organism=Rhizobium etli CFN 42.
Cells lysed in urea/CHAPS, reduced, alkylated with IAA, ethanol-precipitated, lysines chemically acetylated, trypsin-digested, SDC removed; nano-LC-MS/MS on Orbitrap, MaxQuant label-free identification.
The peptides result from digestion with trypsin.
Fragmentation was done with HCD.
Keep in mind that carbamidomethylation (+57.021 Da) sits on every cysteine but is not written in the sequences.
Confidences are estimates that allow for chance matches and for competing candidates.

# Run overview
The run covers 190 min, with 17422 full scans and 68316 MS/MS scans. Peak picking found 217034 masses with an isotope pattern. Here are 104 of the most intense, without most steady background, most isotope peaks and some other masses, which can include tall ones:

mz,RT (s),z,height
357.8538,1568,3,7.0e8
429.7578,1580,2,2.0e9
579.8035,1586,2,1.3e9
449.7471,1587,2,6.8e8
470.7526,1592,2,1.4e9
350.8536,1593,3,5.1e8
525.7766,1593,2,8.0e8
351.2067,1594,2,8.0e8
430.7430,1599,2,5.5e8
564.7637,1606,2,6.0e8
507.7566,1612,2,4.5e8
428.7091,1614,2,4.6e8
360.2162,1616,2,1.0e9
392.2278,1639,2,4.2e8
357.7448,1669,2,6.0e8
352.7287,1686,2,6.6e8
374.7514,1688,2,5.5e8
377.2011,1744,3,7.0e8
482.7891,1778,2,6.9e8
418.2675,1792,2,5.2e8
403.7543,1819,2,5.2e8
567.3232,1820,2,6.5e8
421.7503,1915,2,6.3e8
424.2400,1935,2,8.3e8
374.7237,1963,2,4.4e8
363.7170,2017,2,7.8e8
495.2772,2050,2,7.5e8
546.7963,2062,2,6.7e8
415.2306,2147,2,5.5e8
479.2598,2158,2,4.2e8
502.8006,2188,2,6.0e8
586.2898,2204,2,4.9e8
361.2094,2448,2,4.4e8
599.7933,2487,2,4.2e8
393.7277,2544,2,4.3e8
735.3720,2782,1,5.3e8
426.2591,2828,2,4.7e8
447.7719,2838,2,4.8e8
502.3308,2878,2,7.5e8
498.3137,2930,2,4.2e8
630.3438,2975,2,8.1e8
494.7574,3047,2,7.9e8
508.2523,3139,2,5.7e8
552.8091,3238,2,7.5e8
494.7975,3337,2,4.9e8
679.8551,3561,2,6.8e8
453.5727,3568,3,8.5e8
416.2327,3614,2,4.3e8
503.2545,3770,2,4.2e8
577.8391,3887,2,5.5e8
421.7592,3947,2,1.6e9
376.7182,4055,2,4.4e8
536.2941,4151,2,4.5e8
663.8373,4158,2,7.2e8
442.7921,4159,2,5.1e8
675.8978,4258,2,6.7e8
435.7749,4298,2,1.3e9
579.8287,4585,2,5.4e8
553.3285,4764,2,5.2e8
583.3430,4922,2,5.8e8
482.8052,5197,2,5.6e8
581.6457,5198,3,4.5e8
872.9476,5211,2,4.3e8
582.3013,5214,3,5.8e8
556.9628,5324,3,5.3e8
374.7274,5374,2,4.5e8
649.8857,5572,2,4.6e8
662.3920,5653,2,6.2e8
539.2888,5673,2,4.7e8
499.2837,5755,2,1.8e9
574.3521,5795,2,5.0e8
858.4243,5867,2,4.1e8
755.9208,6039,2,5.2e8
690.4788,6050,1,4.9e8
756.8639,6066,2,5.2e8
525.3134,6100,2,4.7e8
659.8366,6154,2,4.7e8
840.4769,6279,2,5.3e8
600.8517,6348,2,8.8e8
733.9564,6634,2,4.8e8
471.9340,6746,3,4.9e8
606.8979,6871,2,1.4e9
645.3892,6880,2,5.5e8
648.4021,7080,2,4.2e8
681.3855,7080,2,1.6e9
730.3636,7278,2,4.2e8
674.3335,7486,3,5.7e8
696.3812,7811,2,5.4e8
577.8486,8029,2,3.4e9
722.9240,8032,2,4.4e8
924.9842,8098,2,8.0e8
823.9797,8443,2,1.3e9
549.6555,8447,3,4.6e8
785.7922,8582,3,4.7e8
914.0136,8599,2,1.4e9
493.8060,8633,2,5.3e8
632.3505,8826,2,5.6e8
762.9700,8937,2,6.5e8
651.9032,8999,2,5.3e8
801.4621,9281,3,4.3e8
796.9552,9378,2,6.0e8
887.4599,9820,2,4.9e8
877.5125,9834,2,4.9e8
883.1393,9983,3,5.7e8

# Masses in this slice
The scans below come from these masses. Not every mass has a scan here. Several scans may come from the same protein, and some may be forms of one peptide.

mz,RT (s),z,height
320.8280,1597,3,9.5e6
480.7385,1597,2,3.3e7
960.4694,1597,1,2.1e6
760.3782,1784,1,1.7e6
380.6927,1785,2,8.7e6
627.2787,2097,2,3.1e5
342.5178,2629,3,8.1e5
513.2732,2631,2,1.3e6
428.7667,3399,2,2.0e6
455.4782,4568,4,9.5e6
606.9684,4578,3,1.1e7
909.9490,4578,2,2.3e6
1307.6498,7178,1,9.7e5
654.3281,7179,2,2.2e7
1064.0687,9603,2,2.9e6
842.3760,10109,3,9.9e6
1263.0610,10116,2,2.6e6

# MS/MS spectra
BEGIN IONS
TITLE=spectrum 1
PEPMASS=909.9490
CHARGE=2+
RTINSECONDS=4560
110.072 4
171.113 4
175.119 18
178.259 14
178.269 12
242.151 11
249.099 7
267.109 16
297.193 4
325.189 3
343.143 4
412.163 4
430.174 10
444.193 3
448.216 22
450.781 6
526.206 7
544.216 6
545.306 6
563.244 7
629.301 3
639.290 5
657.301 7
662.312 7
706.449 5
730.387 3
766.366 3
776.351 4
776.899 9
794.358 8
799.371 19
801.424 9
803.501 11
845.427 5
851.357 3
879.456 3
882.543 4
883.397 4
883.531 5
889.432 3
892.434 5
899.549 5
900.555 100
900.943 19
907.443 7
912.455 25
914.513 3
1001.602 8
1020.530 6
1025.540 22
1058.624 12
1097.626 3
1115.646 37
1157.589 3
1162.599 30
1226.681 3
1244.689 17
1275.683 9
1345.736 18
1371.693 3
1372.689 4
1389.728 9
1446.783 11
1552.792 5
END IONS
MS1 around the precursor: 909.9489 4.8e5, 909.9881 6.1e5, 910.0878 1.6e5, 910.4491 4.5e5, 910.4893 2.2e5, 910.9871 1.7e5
Likeliest peptide: EHYNLHLLHVDASDR, very strong
From: GMP synthase [glutamine-hydrolyzing] (guaA, Q2KDG7)
Assigned peaks: 175.119 -> y1, 448.216 -> y4, 563.244 -> y5, 662.312 -> y6, 799.371 -> y7, 912.455 -> y8, 1025.540 -> y9, 1162.599 -> y10, 1275.683 -> y11, 1389.728 -> y12, 1552.792 -> y13, 776.899 -> y13^2+, 845.427 -> y14^2+, 267.109 -> b2, 430.174 -> b3, 544.216 -> b4, 657.301 -> b5, 794.358 -> b6, 907.443 -> b7, 1020.530 -> b8, 1157.589 -> b9, 1371.693 -> b11, 1372.689 -> y12-NH3, 249.099 -> b2-H2O, 412.163 -> b3-H2O, 526.206 -> b4-H2O, 639.290 -> b5-H2O, 776.351 -> b6-H2O, 889.432 -> b7-H2O, 629.301 -> a5, 766.366 -> a6, 900.943 -> prec-H2O^2+, 110.072 -> immonium H

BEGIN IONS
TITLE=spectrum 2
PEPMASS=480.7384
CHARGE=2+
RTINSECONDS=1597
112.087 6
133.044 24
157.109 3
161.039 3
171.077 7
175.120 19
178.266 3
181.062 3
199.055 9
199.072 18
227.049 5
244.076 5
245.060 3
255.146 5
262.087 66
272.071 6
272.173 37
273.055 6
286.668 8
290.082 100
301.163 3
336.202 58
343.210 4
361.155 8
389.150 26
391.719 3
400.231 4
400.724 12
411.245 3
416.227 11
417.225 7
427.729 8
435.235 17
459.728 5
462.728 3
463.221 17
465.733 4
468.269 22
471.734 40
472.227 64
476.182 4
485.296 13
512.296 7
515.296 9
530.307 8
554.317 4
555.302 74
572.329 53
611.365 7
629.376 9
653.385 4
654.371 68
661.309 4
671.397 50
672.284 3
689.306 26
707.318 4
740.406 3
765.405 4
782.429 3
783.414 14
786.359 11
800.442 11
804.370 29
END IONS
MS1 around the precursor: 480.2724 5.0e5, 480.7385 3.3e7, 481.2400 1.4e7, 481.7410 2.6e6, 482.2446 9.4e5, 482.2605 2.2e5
Likeliest peptide: CEVSGRPR, very strong
From: Small ribosomal subunit protein uS14 (rpsN, Q2K9K3)
Assigned peaks: 175.120 -> y1, 272.173 -> y2, 485.296 -> y4, 572.329 -> y5, 286.668 -> y5^2+, 671.397 -> y6, 336.202 -> y6^2+, 800.442 -> y7, 400.724 -> y7^2+, 290.082 -> b2, 389.150 -> b3, 476.182 -> b4, 689.306 -> b6, 786.359 -> b7, 157.109 -> y1-H2O, 255.146 -> y2-NH3, 411.245 -> y3-NH3, 468.269 -> y4-NH3, 554.317 -> y5-H2O, 555.302 -> y5-NH3, 653.385 -> y6-H2O, 654.371 -> y6-NH3, 782.429 -> y7-H2O, 783.414 -> y7-NH3, 391.719 -> y7-H2O^2+, 272.071 -> b2-H2O, 672.284 -> b6-NH3, 133.044 -> a1, 262.087 -> a2, 361.155 -> a3, 661.309 -> a6, 471.734 -> prec-H2O^2+, 472.227 -> prec-NH3^2+, 301.163 -> internal SGR, 400.231 -> internal VSGR, 112.087 -> immonium R-NH3

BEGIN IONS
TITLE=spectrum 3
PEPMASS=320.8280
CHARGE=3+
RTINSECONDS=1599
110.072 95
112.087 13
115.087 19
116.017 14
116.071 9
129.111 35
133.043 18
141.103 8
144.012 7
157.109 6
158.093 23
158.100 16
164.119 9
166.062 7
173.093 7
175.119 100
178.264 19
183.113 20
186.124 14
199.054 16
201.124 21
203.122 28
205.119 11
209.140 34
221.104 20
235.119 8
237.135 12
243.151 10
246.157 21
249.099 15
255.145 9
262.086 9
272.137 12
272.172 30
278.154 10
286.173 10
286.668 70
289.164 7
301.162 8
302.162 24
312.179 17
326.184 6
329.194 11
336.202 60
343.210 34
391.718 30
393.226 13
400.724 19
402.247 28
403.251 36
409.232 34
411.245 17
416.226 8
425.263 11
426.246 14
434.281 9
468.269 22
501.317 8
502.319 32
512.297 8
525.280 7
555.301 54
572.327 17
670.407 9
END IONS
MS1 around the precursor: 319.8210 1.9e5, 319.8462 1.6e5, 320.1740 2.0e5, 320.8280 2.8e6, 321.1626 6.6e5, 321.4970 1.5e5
Same neutral mass as scan 2, at another charge and at about the same time. Shared peaks include that scan's y1, y2, y5, y5^2+, y6^2+ and y7^2+.
Likeliest peptide: CEVSGRPR, very strong
From: Small ribosomal subunit protein uS14 (rpsN, Q2K9K3)
Assigned peaks: 175.119 -> y1, 272.172 -> y2, 243.151 -> y4^2+, 572.327 -> y5, 286.668 -> y5^2+, 336.202 -> y6^2+, 400.724 -> y7^2+, 157.109 -> y1-H2O, 158.093 -> y1-NH3, 255.145 -> y2-NH3, 411.245 -> y3-NH3, 468.269 -> y4-NH3, 555.301 -> y5-NH3, 278.154 -> y5-NH3^2+, 391.718 -> y7-H2O^2+, 133.043 -> a1, 262.086 -> a2, 301.162 -> internal SGR, 112.087 -> immonium R-NH3

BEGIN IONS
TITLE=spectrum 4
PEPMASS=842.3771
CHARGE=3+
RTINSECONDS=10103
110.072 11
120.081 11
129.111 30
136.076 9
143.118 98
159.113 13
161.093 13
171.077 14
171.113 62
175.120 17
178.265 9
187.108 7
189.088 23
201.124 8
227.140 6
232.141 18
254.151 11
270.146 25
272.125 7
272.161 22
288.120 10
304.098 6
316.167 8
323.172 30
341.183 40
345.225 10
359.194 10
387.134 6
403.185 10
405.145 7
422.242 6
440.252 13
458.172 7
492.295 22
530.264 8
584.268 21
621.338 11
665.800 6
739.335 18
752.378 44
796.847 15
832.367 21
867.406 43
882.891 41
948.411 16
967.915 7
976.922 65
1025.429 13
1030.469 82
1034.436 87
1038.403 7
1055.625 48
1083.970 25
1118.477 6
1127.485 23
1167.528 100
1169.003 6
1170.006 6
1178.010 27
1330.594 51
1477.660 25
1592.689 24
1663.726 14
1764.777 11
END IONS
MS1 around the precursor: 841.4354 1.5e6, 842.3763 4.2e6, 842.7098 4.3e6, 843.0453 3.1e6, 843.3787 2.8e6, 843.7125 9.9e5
Likeliest peptide: AVTSVDGMTADFYHYDMEFLGR, very strong
From: GMP synthase [glutamine-hydrolyzing] (guaA, Q2KDG7)
Assigned peaks: 175.120 -> y1, 232.141 -> y2, 345.225 -> y3, 492.295 -> y4, 621.338 -> y5, 752.378 -> y6, 867.406 -> y7, 1030.469 -> y8, 1167.528 -> y9, 584.268 -> y9^2+, 1330.594 -> y10, 665.800 -> y10^2+, 1477.660 -> y11, 739.335 -> y11^2+, 1592.689 -> y12, 796.847 -> y12^2+, 1663.726 -> y13, 832.367 -> y13^2+, 1764.777 -> y14, 882.891 -> y14^2+, 948.411 -> y15^2+, 976.922 -> y16^2+, 1034.436 -> y17^2+, 1083.970 -> y18^2+, 1127.485 -> y19^2+, 1178.010 -> y20^2+, 171.113 -> b2, 272.161 -> b3, 359.194 -> b4, 967.915 -> y16-H2O^2+, 1025.429 -> y17-H2O^2+, 1118.477 -> y19-H2O^2+, 1169.003 -> y20-H2O^2+, 254.151 -> b3-H2O, 341.183 -> b4-H2O, 440.252 -> b5-H2O, 143.118 -> a2, 159.113 -> internal SV-CO, 161.093 -> internal TS-CO, 171.077 -> internal TS-H2O, 187.108 -> internal SV, 189.088 -> internal TS, 201.124 -> internal VT, 272.125 -> internal VDG, 288.120 -> internal TAD, 304.098 -> internal DGM, 403.185 -> internal TSVD, 405.145 -> internal DGMT, 110.072 -> immonium H, 120.081 -> immonium F, 136.076 -> immonium Y

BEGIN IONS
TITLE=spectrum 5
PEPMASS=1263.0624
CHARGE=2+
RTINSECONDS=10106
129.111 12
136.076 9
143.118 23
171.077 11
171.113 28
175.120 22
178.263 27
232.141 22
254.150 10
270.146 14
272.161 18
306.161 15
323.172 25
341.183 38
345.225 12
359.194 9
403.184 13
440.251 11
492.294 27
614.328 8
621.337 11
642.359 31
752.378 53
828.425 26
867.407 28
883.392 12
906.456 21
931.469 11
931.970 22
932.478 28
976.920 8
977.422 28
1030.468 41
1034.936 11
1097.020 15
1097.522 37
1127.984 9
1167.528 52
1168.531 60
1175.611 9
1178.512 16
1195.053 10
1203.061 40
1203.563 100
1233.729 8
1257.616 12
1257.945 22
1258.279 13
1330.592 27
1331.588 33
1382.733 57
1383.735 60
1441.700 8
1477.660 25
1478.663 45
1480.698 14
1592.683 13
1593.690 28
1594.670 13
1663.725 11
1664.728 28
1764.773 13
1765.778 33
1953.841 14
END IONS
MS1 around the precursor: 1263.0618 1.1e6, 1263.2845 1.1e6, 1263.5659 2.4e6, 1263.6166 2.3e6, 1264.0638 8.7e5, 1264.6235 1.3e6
The same neutral mass as scan 4, in a different charge state and at about the same time. Shared peaks include scan 4's y8, y9, y10, y11, y12, y13, y14 and y16^2+.
Likeliest peptide: AVTSVDGMTADFYHYDMEFLGR, very strong
From: GMP synthase [glutamine-hydrolyzing] (guaA, Q2KDG7)
Assigned peaks: 175.120 -> y1, 232.141 -> y2, 345.225 -> y3, 492.294 -> y4, 621.337 -> y5, 752.378 -> y6, 867.407 -> y7, 1030.468 -> y8, 1167.528 -> y9, 1330.592 -> y10, 1477.660 -> y11, 1592.683 -> y12, 1663.725 -> y13, 1764.773 -> y14, 976.920 -> y16^2+, 171.113 -> b2, 272.161 -> b3, 359.194 -> b4, 254.150 -> b3-H2O, 341.183 -> b4-H2O, 440.251 -> b5-H2O, 143.118 -> a2, 403.184 -> internal TSVD, 136.076 -> immonium Y, 1168.531 -> y9 isotope, 1331.588 -> y10 isotope, 1478.663 -> y11 isotope

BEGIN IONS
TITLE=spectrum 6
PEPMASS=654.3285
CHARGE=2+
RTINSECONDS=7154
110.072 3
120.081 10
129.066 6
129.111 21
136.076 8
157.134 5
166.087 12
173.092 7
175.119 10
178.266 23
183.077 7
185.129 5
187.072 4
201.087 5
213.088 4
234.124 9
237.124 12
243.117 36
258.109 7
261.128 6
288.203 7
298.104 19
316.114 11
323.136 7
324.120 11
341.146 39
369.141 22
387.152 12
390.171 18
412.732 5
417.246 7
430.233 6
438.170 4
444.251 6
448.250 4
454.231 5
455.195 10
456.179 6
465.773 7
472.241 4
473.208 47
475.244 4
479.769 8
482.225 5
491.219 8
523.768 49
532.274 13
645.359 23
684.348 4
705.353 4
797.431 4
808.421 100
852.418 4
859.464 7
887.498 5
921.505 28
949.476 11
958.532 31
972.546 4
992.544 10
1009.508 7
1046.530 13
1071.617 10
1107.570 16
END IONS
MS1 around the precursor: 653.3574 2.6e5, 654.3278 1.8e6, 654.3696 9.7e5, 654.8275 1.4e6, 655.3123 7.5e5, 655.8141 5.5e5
Likeliest peptide: EADAIYLDEIR, very strong
From: GMP synthase [glutamine-hydrolyzing] (guaA, Q2KDG7)
Assigned peaks: 175.119 -> y1, 288.203 -> y2, 417.246 -> y3, 532.274 -> y4, 645.359 -> y5, 808.421 -> y6, 921.505 -> y7, 992.544 -> y8, 1107.570 -> y9, 201.087 -> b2, 316.114 -> b3, 387.152 -> b4, 183.077 -> b2-H2O, 298.104 -> b3-H2O, 369.141 -> b4-H2O, 482.225 -> b5-H2O, 173.092 -> a2, 258.109 -> internal ADA, 136.076 -> immonium Y

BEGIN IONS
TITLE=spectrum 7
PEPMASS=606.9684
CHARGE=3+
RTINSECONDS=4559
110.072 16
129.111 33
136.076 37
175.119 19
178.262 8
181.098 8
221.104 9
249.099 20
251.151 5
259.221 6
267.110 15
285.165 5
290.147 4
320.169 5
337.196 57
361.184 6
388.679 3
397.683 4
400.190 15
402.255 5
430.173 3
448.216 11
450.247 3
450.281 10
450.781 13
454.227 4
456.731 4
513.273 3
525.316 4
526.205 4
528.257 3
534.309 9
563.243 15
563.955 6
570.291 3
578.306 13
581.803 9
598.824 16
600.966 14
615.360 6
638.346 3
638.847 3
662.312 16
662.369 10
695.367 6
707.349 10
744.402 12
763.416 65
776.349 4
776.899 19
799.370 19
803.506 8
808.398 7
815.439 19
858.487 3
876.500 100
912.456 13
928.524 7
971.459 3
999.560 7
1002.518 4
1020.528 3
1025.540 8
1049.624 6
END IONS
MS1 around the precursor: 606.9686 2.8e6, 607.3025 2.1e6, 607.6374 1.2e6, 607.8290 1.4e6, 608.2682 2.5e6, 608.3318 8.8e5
Same neutral mass as scan 1, at another charge and at about the same time. Shared peaks include that scan's y1, y4, y5, y6, y7, y8, y9 and y13^2+.
Likeliest peptide: EHYNLHLLHVDASDR, very strong
From: GMP synthase [glutamine-hydrolyzing] (guaA, Q2KDG7)
Assigned peaks: 175.119 -> y1, 290.147 -> y2, 448.216 -> y4, 563.243 -> y5, 662.312 -> y6, 799.370 -> y7, 400.190 -> y7^2+, 912.456 -> y8, 456.731 -> y8^2+, 1025.540 -> y9, 513.273 -> y9^2+, 581.803 -> y10^2+, 638.346 -> y11^2+, 695.367 -> y12^2+, 776.899 -> y13^2+, 563.955 -> y14^3+, 267.110 -> b2, 430.173 -> b3, 397.683 -> b6^2+, 454.227 -> b7^2+, 1020.528 -> b8, 249.099 -> b2-H2O, 526.205 -> b4-H2O, 776.349 -> b6-H2O, 388.679 -> b6-H2O^2+, 1002.518 -> b8-H2O, 570.291 -> b9-H2O^2+, 600.966 -> prec-H2O^3+, 528.257 -> internal HYNL, 110.072 -> immonium H, 136.076 -> immonium Y, 638.847 -> y11^2+ isotope

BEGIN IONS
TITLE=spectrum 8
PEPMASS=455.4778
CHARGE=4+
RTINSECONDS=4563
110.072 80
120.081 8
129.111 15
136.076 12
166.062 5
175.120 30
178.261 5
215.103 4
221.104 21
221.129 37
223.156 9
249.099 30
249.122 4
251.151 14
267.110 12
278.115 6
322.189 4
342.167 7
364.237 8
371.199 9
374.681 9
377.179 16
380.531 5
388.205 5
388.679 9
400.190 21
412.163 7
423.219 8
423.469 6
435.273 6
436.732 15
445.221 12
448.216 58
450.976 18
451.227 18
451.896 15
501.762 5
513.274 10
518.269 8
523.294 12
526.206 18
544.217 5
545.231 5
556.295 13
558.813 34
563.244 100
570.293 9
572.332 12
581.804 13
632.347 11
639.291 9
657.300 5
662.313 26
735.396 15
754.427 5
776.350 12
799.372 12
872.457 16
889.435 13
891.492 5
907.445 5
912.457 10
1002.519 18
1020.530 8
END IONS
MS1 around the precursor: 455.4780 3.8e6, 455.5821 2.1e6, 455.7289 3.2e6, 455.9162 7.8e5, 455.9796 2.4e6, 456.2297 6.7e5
Same neutral mass as scan 7, in a different charge state and at about the same time. Recurring here: that scan's y4, y5, y6, y7, y7^2+, y8, y9^2+ and y10^2+.
Likeliest peptide: EHYNLHLLHVDASDR, very strong
From: GMP synthase [glutamine-hydrolyzing] (guaA, Q2KDG7)
Assigned peaks: 175.120 -> y1, 377.179 -> y3, 448.216 -> y4, 563.244 -> y5, 662.313 -> y6, 799.372 -> y7, 400.190 -> y7^2+, 912.457 -> y8, 513.274 -> y9^2+, 581.804 -> y10^2+, 388.205 -> y10^3+, 518.269 -> y13^3+, 423.219 -> y14^4+, 267.110 -> b2, 544.217 -> b4, 657.300 -> b5, 907.445 -> b7, 1020.530 -> b8, 545.231 -> y5-H2O, 249.099 -> b2-H2O, 412.163 -> b3-H2O, 526.206 -> b4-H2O, 639.291 -> b5-H2O, 776.350 -> b6-H2O, 388.679 -> b6-H2O^2+, 889.435 -> b7-H2O, 445.221 -> b7-H2O^2+, 1002.519 -> b8-H2O, 501.762 -> b8-H2O^2+, 570.293 -> b9-H2O^2+, 450.976 -> prec-H2O^4+, 451.227 -> prec-NH3^4+, 215.103 -> internal VD, 223.156 -> internal LH-CO, 251.151 -> internal LH, 278.115 -> internal YN, 364.237 -> internal LHL, 110.072 -> immonium H, 136.076 -> immonium Y, 423.469 -> y14^4+ isotope

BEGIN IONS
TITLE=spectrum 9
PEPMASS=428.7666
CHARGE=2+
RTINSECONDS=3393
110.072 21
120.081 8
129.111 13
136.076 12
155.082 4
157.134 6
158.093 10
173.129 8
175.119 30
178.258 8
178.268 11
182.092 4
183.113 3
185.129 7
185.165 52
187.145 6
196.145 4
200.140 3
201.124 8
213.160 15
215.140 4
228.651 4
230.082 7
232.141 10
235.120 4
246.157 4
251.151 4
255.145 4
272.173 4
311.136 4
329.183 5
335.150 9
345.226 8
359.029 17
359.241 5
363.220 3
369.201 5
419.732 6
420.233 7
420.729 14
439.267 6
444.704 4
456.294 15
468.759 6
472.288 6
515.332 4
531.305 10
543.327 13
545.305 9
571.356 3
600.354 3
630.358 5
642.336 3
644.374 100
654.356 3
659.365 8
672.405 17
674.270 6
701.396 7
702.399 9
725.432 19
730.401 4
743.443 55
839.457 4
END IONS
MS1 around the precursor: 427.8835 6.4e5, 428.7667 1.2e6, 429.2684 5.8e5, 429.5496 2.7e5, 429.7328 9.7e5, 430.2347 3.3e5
Likeliest peptide: IVTSPALR, very strong
From: Phosphoglycerate mutase protein (RHE_CH03439, Q2K4P0)
Assigned peaks: 175.119 -> y1, 359.241 -> y3, 456.294 -> y4, 228.651 -> y4^2+, 543.327 -> y5, 644.374 -> y6, 743.443 -> y7, 213.160 -> b2, 158.093 -> y1-NH3, 439.267 -> y4-NH3, 725.432 -> y7-H2O, 363.220 -> y7-H2O^2+, 185.165 -> a2, 157.134 -> internal AL-CO, 173.129 -> internal VT-CO, 183.113 -> internal VT-H2O, 185.129 -> internal AL, 201.124 -> internal VT
Likely also present: QAQWLGR, charge 2, m/z 429.73; its peaks: 232.141 -> y2, 345.226 -> y3, 531.305 -> y4, 659.365 -> y5, 730.401 -> y6

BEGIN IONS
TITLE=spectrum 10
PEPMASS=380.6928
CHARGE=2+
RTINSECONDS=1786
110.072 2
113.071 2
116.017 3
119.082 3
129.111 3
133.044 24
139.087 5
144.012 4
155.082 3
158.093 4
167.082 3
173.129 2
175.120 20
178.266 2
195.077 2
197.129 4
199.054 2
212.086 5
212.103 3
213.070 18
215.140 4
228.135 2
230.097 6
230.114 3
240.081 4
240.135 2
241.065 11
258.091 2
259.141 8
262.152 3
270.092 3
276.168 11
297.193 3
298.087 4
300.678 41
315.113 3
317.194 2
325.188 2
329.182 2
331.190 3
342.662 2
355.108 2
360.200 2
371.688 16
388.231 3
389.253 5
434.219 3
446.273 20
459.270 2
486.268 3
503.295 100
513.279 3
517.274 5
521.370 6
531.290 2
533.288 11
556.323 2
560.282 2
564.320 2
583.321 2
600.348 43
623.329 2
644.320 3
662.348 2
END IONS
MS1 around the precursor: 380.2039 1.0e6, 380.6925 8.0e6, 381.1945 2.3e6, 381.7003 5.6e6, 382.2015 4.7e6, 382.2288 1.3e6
Likeliest peptide: CPGGITR, very strong
From: GMP synthase [glutamine-hydrolyzing] (guaA, Q2KDG7)
Assigned peaks: 175.120 -> y1, 276.168 -> y2, 389.253 -> y3, 446.273 -> y4, 503.295 -> y5, 600.348 -> y6, 300.678 -> y6^2+, 258.091 -> b2, 315.113 -> b3, 158.093 -> y1-NH3, 259.141 -> y2-NH3, 486.268 -> y5-NH3, 583.321 -> y6-NH3, 240.081 -> b2-H2O, 133.044 -> a1, 230.097 -> a2, 371.688 -> prec-H2O^2+, 155.082 -> internal PG, 197.129 -> internal IT-H2O, 212.103 -> internal PGG, 215.140 -> internal IT, 228.135 -> internal GGI, 325.188 -> internal PGGI, 329.182 -> internal GGIT

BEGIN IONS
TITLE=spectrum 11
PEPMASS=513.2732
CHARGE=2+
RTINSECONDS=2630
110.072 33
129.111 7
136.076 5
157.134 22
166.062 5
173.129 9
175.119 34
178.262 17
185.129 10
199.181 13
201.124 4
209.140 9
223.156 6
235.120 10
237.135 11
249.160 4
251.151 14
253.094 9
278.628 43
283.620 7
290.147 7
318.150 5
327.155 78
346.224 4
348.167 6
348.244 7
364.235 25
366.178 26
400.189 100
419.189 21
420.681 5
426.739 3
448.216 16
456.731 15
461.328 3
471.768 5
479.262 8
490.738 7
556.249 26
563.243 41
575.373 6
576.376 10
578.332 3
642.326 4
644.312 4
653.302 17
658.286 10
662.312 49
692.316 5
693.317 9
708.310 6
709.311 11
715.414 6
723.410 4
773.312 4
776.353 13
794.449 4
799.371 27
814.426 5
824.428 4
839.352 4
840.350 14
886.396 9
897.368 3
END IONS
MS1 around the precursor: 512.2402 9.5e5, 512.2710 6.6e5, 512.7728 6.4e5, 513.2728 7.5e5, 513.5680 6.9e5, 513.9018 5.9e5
Compared with scan 8, the neutral mass is about 793.35 Da lighter. Recurring here: that scan's y1, y4, y5, y6, y7 and y7^2+.
Likeliest peptide: LLHVDASDR, very strong
From: GMP synthase [glutamine-hydrolyzing] (guaA, Q2KDG7)
Assigned peaks: 175.119 -> y1, 290.147 -> y2, 448.216 -> y4, 563.243 -> y5, 662.312 -> y6, 799.371 -> y7, 400.189 -> y7^2+, 456.731 -> y8^2+, 364.235 -> b3, 578.332 -> b5, 346.224 -> b3-H2O, 199.181 -> a2, 209.140 -> internal HV-CO, 223.156 -> internal LH-CO, 237.135 -> internal HV, 251.151 -> internal LH, 110.072 -> immonium H

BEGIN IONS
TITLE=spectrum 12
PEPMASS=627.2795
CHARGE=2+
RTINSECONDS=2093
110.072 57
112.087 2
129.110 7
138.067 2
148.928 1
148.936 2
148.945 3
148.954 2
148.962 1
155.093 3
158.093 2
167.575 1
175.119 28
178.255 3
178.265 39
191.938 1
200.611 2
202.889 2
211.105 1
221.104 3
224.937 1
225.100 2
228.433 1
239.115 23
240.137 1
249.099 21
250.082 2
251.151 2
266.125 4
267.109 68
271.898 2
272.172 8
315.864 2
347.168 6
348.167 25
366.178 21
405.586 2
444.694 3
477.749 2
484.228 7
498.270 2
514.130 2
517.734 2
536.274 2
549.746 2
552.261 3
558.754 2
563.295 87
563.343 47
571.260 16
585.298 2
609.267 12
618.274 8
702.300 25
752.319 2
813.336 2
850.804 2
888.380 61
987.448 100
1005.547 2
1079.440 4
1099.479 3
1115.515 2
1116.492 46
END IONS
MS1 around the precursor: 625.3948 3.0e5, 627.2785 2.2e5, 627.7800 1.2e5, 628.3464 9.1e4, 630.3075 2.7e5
Likeliest peptide: HQ[Deamidated]VWMSHGDR, very strong
From: GMP synthase [glutamine-hydrolyzing] (guaA, Q2KDG7)
Assigned peaks: 175.119 -> y1, 347.168 -> y3, 484.228 -> y4, 571.260 -> y5, 702.300 -> y6, 888.380 -> y7, 444.694 -> y7^2+, 987.448 -> y8, 1116.492 -> y9, 558.754 -> y9^2+, 267.109 -> b2, 366.178 -> b3, 552.261 -> b4, 1079.440 -> b9, 158.093 -> y1-NH3, 549.746 -> y9-H2O^2+, 249.099 -> b2-H2O, 250.082 -> b2-NH3, 348.167 -> b3-H2O, 752.319 -> b6-H2O, 239.115 -> a2, 618.274 -> prec-H2O^2+, 225.100 -> internal SH, 110.072 -> immonium H, 112.087 -> immonium R-NH3

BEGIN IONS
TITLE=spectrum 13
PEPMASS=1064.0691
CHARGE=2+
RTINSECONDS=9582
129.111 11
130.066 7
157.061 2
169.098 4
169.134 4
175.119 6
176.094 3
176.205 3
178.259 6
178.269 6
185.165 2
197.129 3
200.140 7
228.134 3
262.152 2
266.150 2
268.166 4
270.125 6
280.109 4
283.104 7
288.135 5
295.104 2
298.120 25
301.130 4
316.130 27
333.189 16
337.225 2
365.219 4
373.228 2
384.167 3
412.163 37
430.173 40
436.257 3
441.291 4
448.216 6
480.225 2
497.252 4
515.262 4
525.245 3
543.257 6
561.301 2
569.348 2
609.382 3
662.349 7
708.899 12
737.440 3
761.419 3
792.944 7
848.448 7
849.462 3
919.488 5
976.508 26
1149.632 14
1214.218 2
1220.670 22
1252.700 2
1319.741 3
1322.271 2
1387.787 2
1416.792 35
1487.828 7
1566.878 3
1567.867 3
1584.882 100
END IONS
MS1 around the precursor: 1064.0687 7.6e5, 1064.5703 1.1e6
Likeliest peptide: no confident match

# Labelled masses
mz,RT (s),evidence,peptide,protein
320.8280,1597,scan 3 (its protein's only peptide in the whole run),CEVSGRPR,rpsN (rests on one peptide)
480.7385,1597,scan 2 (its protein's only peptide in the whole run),CEVSGRPR,rpsN (rests on one peptide)
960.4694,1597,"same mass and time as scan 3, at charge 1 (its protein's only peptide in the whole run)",CEVSGRPR,rpsN (rests on one peptide)
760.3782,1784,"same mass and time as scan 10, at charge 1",CPGGITR,guaA
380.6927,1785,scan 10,CPGGITR,guaA
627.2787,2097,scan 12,HQ[Deamidated]VWMSHGDR,guaA
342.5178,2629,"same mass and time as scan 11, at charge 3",LLHVDASDR,guaA
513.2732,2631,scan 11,LLHVDASDR,guaA
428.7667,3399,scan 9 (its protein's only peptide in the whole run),IVTSPALR,Phosphoglycerate mutase protein (Q2K4P0) (rests on one peptide)
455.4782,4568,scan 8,EHYNLHLLHVDASDR,guaA
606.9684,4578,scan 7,EHYNLHLLHVDASDR,guaA
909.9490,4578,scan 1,EHYNLHLLHVDASDR,guaA
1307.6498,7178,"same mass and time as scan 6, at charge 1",EADAIYLDEIR,guaA
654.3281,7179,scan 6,EADAIYLDEIR,guaA
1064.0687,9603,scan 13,unknown,-
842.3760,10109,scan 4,AVTSVDGMTADFYHYDMEFLGR,guaA
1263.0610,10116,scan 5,AVTSVDGMTADFYHYDMEFLGR,guaA

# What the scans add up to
- Scans 1, 4, 5, 6, 7, 8, 10, 11 and 12: 6 peptides of GMP synthase [glutamine-hydrolyzing] (guaA, Q2KDG7). These scans cover residues 132-141, 274-288, 407-413, 421-431 and 469-490 of its 520 residues.